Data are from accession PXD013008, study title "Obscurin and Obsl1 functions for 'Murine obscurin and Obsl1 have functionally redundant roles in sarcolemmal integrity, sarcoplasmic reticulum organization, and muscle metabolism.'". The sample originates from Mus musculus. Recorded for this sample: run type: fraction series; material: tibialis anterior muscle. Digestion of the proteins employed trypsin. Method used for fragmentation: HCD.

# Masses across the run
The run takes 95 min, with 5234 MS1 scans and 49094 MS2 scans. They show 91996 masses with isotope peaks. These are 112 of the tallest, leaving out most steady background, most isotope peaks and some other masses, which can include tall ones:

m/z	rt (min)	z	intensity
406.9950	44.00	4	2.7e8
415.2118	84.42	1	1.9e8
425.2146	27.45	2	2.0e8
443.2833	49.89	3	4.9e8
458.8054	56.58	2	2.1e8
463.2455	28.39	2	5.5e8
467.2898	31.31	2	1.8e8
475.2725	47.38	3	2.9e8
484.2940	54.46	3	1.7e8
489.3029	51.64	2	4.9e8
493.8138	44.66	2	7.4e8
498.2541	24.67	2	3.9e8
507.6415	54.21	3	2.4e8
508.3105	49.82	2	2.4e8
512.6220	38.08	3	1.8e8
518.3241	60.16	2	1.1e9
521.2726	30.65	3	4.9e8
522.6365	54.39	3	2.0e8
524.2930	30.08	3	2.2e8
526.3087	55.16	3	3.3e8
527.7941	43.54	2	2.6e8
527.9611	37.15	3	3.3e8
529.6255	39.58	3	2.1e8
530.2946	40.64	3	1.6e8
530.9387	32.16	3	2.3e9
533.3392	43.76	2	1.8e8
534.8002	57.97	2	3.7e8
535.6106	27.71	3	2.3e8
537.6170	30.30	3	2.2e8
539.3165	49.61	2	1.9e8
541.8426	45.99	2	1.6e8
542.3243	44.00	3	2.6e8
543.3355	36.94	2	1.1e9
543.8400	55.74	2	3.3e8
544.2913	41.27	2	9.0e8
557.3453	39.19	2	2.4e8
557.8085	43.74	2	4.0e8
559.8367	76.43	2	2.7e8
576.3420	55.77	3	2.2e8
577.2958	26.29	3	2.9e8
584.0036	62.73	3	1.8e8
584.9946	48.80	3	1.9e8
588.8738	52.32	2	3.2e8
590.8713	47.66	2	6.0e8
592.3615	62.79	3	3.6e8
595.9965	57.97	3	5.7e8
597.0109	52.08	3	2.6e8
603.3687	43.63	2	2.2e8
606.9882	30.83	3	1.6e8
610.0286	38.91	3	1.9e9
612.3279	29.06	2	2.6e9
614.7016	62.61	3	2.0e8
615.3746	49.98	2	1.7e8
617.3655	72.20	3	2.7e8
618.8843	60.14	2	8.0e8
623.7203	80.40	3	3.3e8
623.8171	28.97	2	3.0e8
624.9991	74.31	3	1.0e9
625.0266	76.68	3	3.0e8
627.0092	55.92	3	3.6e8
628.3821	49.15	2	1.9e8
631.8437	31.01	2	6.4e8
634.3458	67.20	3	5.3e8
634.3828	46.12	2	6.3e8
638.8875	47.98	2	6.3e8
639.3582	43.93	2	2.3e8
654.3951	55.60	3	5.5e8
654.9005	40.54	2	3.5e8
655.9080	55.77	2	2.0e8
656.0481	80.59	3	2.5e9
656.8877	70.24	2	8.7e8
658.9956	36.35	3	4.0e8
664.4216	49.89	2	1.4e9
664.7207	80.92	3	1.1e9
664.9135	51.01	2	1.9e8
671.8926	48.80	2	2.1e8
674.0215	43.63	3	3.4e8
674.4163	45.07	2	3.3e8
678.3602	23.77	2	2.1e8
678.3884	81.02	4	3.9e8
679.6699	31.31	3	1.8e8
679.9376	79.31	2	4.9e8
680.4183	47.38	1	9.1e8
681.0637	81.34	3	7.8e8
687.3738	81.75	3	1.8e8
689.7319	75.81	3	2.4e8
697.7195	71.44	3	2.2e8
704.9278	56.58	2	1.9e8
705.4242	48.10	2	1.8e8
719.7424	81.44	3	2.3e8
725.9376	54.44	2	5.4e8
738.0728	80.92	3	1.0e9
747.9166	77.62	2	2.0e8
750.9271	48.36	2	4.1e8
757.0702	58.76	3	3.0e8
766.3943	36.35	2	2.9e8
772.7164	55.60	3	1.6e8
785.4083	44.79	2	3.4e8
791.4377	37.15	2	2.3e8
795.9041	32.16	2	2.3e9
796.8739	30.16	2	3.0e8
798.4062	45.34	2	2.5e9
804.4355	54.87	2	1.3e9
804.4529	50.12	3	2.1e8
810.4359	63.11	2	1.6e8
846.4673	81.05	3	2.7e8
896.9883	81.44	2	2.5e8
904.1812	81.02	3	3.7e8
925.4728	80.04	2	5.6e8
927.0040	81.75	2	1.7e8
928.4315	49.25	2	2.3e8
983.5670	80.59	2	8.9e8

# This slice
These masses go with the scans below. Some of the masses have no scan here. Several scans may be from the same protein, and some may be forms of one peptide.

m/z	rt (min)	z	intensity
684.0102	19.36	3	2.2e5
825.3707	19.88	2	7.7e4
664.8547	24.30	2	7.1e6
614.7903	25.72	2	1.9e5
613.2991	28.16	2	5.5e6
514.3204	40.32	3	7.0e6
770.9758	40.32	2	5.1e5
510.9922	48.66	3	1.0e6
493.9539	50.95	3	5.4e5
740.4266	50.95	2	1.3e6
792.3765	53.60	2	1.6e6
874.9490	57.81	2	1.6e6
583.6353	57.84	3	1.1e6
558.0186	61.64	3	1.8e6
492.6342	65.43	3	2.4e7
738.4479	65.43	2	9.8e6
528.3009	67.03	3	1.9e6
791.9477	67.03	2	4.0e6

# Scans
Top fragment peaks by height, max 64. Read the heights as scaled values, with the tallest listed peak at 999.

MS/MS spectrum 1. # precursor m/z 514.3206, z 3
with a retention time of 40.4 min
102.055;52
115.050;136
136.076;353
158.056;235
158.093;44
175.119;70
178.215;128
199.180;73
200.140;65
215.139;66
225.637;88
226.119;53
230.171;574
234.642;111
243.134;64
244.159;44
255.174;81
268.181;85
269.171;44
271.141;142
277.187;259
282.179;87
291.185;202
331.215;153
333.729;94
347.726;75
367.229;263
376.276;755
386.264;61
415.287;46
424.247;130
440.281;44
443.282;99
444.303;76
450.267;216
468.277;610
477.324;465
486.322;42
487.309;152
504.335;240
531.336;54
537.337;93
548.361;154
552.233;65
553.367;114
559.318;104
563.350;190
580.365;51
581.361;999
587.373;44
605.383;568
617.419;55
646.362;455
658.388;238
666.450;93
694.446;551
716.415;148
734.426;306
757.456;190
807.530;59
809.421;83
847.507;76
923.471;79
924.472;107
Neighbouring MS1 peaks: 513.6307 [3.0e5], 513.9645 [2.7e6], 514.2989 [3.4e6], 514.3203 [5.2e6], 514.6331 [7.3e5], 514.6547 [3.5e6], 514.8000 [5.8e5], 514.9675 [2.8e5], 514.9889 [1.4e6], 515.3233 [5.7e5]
Best match: (tmt)-HTLIIEGATK(tmt)
Match probability: 0.99
Assigned peaks:
ion	m/z
b3	581.361
y1	376.276
b2	468.277
cleaved tag	230.171
y4	605.383
b4	694.446
y2	477.324
y5	734.426
b1	367.229
b2-H2O	450.267
b3²⁺	291.185
b3-H2O	563.350
y3	548.361
y5-H2O	716.415
a3	553.367
b2²⁺	234.642
a4	666.450
b2-H2O²⁺	225.637
b3-H2O²⁺	282.179
y6	847.507
b4²⁺	347.726
int TL	215.139
int IE	243.134
b5	807.530
y3-NH3	531.336
immonium E	102.055
a2	440.281
y4-H2O	587.373

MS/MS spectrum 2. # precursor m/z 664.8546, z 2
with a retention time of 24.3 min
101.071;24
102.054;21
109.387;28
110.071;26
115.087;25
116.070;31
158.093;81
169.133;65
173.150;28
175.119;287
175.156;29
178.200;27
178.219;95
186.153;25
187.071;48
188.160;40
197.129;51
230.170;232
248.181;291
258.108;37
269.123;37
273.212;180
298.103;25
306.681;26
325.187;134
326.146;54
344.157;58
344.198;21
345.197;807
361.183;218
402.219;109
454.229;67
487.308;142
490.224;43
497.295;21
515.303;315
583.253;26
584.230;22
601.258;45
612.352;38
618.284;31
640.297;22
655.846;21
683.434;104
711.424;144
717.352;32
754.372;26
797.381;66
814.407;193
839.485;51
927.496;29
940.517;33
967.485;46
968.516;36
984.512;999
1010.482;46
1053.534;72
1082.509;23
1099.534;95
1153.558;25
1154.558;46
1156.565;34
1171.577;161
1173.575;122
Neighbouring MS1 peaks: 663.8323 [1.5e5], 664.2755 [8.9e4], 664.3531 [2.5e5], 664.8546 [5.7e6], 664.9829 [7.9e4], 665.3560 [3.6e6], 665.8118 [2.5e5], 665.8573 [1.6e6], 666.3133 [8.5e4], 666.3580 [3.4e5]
Best match: (tmt)-N(deam)GLPVQEGER
Match probability: 0.99
Assigned peaks:
ion	m/z
y9	984.512
b1	345.197
b3	515.303
y1	175.119
cleaved tag	230.170
y3	361.183
y7	814.407
b5	711.424
a3	487.308
int PVQ	325.187
b2	402.219
a5	683.434
y1-NH3	158.093
int PVQE	454.229
y7-NH3	797.381
int PV-CO	169.133
y3-NH3	344.157
b6	839.485
int PV	197.129
int EG	187.071
y9-NH3	967.485
y5-NH3	601.258
y4	490.224
b4	612.352
int QE	258.108
b7	968.516
y6	717.352
y5	618.284
y8	927.496
immonium Q	101.071
int PVQEGE	640.297
precursor-H2O²⁺	655.846
immonium E	102.054
b3-H2O	497.295

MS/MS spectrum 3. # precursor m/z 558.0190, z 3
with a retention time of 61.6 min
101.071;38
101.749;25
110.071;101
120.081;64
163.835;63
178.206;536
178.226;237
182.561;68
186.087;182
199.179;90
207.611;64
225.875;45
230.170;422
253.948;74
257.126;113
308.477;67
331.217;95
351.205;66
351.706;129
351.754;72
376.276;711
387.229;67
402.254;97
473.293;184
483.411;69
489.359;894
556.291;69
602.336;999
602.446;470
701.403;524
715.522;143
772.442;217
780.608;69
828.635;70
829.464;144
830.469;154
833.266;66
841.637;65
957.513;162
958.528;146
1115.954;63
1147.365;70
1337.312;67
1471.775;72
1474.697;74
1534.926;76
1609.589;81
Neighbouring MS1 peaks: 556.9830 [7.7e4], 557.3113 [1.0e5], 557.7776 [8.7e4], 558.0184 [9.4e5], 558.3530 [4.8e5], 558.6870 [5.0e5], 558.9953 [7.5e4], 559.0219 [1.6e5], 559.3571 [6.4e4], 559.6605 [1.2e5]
Best match: (tmt)-TAAEVAGQLIIK(tmt)
Match probability: 0.99
Assigned peaks:
ion	m/z
b4	602.336
y2	489.359
y1	376.276
b5	701.403
y3	602.446
cleaved tag	230.170
b6	772.442
b3	473.293
int GQ	186.087
b8	957.513
b7+i	830.469
b7	829.464
y4	715.522
int AGQ	257.126
b2	402.254
b1	331.217
immonium Q	101.071

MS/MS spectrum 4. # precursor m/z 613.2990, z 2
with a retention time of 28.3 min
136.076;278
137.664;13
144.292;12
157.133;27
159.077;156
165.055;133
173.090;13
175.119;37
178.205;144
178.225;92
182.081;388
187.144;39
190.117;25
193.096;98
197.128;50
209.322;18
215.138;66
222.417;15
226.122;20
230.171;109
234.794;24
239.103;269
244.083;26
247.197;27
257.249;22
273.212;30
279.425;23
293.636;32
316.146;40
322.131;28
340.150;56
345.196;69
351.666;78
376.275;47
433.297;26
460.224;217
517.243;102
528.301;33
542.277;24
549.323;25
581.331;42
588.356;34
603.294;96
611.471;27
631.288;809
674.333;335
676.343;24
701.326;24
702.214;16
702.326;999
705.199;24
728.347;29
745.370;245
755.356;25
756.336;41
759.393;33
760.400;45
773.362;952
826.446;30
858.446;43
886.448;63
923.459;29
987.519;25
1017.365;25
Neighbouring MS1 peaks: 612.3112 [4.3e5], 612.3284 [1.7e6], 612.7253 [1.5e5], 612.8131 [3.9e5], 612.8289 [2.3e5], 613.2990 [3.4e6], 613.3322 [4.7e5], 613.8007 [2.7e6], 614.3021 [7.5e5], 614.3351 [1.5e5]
Best match: (tmt)-DDGNAAITGY
Match probability: 0.99
Assigned peaks:
ion	m/z
b5	702.326
b6	773.362
b4	631.288
y1	182.081
a5	674.333
immonium Y	136.076
y2	239.103
a6	745.370
b2	460.224
int TG	159.077
cleaved tag	230.171
b3	517.243
a4	603.294
b1	345.196
int IT	215.138
b7	886.448
y3	340.150
int IT-H2O	197.128
a7	858.446
b6-NH3	756.336
int IT-CO	187.144
b6-H2O	755.356

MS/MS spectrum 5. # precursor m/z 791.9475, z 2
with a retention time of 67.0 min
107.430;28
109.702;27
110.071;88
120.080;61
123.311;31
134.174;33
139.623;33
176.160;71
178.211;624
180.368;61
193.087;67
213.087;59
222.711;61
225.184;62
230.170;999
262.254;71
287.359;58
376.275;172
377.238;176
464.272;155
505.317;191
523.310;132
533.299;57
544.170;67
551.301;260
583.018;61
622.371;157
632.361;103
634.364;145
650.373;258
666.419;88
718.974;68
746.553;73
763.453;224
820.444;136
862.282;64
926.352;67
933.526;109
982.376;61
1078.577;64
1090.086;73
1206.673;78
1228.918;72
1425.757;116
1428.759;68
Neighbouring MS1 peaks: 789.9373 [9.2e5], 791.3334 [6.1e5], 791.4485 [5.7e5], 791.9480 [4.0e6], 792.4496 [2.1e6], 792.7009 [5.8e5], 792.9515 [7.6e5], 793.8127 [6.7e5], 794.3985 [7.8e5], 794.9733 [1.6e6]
Best match: (tmt)-FSSVLWEEK(tmt)
Match probability: 0.99
Assigned peaks:
ion	m/z
cleaved tag	230.170
b3	551.301
b4	650.373
b5	763.453
y2	505.317
b1	377.238
y1	376.275
b2	464.272
y3	634.364
y4	820.444
a3	523.310
y5	933.526
b4-H2O	632.361
y8	1206.673
b7	1078.577
immonium F	120.080
b3-H2O	533.299

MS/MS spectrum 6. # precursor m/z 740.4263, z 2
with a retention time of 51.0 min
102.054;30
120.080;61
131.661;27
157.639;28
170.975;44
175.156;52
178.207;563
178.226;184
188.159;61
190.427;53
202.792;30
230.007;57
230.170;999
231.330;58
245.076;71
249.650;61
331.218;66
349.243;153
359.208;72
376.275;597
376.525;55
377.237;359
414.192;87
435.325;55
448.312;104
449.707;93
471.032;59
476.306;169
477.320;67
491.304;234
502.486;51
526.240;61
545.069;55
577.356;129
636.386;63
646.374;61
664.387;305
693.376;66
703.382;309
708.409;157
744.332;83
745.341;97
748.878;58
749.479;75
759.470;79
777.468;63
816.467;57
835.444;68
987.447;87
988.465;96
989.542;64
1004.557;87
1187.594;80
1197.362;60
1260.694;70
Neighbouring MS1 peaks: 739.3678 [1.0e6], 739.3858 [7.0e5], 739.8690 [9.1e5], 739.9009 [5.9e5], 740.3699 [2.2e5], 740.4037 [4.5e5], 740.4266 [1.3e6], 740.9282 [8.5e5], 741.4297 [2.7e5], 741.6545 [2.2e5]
Best match: (tmt)-FVTSLPDDK(tmt)
Match probability: 0.99
Assigned peaks:
ion	m/z
cleaved tag	230.170
y1	376.275
b1	377.237
y4	703.382
b4	664.387
y2	491.304
b2	476.306
a1	349.243
b3	577.356
a2	448.312
y7	1004.557
b5-H2O	759.470
a5	749.479
b7	989.542
b5	777.468
immonium F	120.080
b4-H2O	646.374
y5	816.467

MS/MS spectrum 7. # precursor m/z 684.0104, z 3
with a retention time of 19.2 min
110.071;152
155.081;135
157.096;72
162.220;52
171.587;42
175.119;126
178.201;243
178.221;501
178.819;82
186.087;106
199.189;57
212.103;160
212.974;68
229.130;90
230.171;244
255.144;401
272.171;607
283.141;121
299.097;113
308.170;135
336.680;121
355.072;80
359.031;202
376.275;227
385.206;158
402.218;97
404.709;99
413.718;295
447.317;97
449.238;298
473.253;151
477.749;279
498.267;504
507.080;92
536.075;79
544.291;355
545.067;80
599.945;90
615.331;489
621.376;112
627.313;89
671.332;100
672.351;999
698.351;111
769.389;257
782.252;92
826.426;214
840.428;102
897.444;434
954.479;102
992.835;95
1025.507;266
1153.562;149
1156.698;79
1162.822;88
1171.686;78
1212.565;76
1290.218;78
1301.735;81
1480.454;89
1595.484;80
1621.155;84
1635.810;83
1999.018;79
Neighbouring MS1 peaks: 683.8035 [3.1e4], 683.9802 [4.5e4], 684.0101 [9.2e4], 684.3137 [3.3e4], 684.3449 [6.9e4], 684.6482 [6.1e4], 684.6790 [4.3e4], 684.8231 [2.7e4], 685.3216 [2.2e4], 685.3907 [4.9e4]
Best match: (tmt)-GDAAAGPGAGAGAGAAAEPEPR
Match probability: 0.99
Assigned peaks:
ion	m/z
b6	672.351
y2	272.171
y4	498.267
b5	615.331
y9	897.444
y2-NH3	255.144
b4	544.291
b11	1025.507
cleaved tag	230.171
b8	826.426
int GPG	212.103
b3	473.253
b13	1153.562
int GP	155.081
y1	175.119
int AGPG	283.141
y6	698.351
int GAG	186.087
b10	954.479
y8	840.428
b2	402.218
y5	627.313

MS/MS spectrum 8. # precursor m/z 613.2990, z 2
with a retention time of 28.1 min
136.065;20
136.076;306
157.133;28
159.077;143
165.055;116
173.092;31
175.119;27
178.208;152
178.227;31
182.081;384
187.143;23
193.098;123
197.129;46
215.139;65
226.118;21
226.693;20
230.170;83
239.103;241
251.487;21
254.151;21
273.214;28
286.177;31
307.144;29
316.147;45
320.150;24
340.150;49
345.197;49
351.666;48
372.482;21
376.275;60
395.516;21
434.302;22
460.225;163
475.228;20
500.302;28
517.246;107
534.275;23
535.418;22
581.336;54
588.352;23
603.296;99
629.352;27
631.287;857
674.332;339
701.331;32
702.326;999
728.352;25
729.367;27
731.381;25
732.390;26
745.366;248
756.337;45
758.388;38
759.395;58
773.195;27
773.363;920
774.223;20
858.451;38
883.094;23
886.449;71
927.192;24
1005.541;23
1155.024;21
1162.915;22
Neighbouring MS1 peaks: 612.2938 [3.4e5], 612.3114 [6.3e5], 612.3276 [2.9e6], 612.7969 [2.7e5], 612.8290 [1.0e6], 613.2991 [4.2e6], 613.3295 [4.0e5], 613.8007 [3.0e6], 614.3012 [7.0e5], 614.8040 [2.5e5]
Same precursor as scan 4 and at about the same time. Shared peaks include scan 4's b3, b4, b5, b6, b7, y1, y2 and y3.
Best match: (tmt)-DDGNAAITGY
Match probability: 0.99
Assigned peaks:
ion	m/z
b5	702.326
b6	773.363
b4	631.287
y1	182.081
a5	674.332
immonium Y	136.076
a6	745.366
y2	239.103
b2	460.225
int TG	159.077
b3	517.246
a4	603.296
cleaved tag	230.170
b7	886.449
int IT	215.139
b1	345.197
y3	340.150
int IT-H2O	197.129
b6-NH3	756.337
a7	858.451
int AIT	286.177
int IT-CO	187.143

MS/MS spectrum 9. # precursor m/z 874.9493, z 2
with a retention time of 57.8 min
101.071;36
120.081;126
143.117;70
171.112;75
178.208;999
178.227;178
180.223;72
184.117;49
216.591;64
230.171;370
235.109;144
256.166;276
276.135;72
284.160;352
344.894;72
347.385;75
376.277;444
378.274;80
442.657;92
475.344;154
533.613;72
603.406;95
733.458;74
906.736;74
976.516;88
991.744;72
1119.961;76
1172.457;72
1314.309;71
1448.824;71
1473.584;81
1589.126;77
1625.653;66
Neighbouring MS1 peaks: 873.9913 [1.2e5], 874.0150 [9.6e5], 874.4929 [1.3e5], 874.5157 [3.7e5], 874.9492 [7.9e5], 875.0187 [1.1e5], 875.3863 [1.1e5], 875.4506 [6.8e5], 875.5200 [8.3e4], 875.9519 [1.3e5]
Best match: (ac)-AGLVDFQDEEQVK(tmt)
Match probability: 0.90
Assigned peaks:
ion	m/z
y1	376.277
cleaved tag	230.171
b3	284.160
a3	256.166
y2	475.344
immonium F	120.081
y3	603.406
y6	976.516
immonium Q	101.071

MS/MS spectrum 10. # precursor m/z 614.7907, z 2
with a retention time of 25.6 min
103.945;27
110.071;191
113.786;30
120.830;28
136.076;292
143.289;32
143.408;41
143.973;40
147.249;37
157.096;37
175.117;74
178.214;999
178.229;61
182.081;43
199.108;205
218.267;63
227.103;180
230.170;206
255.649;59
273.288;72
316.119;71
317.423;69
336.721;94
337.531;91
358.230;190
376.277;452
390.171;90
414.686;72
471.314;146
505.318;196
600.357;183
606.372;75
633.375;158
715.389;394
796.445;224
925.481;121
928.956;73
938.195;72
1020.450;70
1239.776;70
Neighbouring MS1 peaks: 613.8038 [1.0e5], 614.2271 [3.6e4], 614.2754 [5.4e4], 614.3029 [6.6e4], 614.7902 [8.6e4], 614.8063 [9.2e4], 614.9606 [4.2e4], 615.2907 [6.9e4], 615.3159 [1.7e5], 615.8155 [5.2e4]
Best match: (tmt)-QLEDM(ox)NAY
Match probability: 0.99
Assigned peaks:
ion	m/z
b4	715.389
immonium Y	136.076
cleaved tag	230.170
b1	358.230
b3	600.357
b2	471.314
y1	182.081

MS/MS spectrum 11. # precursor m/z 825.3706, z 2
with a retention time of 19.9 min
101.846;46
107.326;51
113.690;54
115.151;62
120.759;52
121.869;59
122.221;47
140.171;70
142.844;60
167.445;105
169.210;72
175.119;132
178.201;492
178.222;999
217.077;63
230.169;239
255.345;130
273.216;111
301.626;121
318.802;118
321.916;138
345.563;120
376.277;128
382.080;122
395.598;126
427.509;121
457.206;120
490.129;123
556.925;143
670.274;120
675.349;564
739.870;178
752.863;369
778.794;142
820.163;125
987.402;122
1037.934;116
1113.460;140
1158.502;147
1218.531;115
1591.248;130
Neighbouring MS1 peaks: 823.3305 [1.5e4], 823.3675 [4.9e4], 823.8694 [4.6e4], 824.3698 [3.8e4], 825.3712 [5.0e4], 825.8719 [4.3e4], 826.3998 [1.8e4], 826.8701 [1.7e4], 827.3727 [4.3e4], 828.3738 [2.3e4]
Best match: no reliable match

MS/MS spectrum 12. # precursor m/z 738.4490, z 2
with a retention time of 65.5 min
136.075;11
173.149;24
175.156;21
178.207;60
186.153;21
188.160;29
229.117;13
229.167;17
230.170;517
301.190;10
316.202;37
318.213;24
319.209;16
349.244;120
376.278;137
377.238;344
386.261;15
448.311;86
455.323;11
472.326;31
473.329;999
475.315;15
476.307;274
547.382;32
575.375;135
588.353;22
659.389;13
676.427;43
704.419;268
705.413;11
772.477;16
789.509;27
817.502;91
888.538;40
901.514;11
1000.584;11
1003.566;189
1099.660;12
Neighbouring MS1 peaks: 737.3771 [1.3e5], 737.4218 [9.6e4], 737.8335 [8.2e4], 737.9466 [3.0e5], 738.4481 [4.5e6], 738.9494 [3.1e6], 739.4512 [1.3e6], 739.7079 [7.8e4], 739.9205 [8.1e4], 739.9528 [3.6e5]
Best match: (tmt)-FVVELADPK(tmt)
Match probability: 0.99
Assigned peaks:
ion	m/z
y2	473.329
cleaved tag	230.170
b1	377.238
b2	476.307
b4	704.419
b7	1003.566
y1	376.278
b3	575.375
a1	349.244
b5	817.502
a2	448.311
a4	676.427
b6	888.538
a3	547.382
a5	789.509
y3	588.353
y5	772.477
int VE	229.117
y4	659.389
y8	1099.660
y6	901.514
y7	1000.584

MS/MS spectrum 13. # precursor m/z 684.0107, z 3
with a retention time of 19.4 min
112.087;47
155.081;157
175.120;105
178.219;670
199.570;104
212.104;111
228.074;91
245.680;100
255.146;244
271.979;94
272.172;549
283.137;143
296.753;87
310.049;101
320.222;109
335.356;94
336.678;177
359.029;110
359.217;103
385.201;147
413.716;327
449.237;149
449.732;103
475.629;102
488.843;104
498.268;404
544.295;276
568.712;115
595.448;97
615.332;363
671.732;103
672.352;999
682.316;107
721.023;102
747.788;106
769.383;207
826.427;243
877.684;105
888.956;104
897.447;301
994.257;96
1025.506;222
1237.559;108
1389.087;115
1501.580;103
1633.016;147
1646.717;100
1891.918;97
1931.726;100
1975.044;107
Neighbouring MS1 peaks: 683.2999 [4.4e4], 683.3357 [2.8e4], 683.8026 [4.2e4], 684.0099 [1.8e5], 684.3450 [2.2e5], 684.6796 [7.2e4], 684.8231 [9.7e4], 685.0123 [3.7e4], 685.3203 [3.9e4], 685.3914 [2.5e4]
The same precursor as scan 7 and at about the same time. Recurring here: scan 7's b4, b5, b6, b8, y1, y2 and y4.
Best match: (tmt)-GDAAAGPGAGAGAGAAAEPEPR
Match probability: 0.90
Assigned peaks:
ion	m/z
b6	672.352
y2	272.172
y4	498.268
b5	615.332
b4	544.295
y2-NH3	255.146
b8	826.427
precursor²⁺	1025.506
y7	769.383
int GP	155.081
y7²⁺	385.201
int GPG	212.104
y1	175.120
immonium R-NH3	112.087

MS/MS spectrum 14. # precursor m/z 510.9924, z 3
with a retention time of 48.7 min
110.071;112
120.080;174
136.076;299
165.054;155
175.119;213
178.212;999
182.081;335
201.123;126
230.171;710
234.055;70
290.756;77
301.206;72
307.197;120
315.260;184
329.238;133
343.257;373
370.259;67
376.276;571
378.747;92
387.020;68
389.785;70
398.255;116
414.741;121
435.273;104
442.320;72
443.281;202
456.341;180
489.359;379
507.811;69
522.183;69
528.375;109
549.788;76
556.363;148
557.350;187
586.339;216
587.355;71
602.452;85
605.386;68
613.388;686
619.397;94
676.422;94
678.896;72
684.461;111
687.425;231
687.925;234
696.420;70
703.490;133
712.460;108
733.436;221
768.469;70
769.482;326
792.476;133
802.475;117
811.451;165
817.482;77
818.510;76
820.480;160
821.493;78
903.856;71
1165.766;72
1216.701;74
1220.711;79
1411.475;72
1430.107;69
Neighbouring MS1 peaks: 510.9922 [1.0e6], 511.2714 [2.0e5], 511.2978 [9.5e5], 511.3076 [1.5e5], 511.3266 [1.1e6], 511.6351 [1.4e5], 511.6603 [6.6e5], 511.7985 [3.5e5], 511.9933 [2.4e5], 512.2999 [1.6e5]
Best match: (tmt)-LVDRDTLLK(tmt)
Match probability: 0.99
Assigned peaks:
ion	m/z
cleaved tag	230.171
y1	376.276
y2	489.359
b1	343.257
y8-NH3²⁺	586.339
b3	557.350
a1	315.260
b5-NH3	811.451
y4	703.490
b5²⁺	414.741
y3	602.452
y5	818.510
b2	442.320
b4-NH3	696.420

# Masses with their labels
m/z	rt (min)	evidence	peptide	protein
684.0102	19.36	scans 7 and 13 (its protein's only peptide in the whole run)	(tmt)-GDAAAGPGAGAGAGAAAEPEPR	Nxn (rests on one peptide)
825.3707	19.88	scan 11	unknown	-
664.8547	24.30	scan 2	(tmt)-N(deam)GLPVQEGER	Mybpc1
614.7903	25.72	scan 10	(tmt)-QLEDM(ox)NAY	Mybpc1
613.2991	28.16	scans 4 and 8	(tmt)-DDGNAAITGY	Mybpc1
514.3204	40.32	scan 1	(tmt)-HTLIIEGATK(tmt)	Mybpc1
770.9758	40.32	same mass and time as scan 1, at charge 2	(tmt)-HTLIIEGATK(tmt)	Mybpc1
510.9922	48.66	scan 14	(tmt)-LVDRDTLLK(tmt)	Cars1
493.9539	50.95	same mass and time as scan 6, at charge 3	(tmt)-FVTSLPDDK(tmt)	Tpp2
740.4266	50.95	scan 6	(tmt)-FVTSLPDDK(tmt)	Tpp2
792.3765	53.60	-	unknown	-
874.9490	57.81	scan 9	(ac)-AGLVDFQDEEQVK(tmt)	Coa7
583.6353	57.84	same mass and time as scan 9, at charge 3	(ac)-AGLVDFQDEEQVK(tmt)	Coa7
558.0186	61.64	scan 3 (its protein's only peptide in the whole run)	(tmt)-TAAEVAGQLIIK(tmt)	Tfrc (rests on one peptide)
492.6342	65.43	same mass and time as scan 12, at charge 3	(tmt)-FVVELADPK(tmt)	Mybpc1
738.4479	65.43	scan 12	(tmt)-FVVELADPK(tmt)	Mybpc1
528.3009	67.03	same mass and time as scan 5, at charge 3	(tmt)-FSSVLWEEK(tmt)	Dhrs4
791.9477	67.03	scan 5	(tmt)-FSSVLWEEK(tmt)	Dhrs4

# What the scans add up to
- Scans 1, 2, 4, 8, 10 and 12: 5 peptides of Myosin-binding protein C, slow-type (Mybpc1, A0A571BEN1). These scans cover residues 259-267, 334-341, 385-394, 454-463 and 926-935 of its 1139 residues.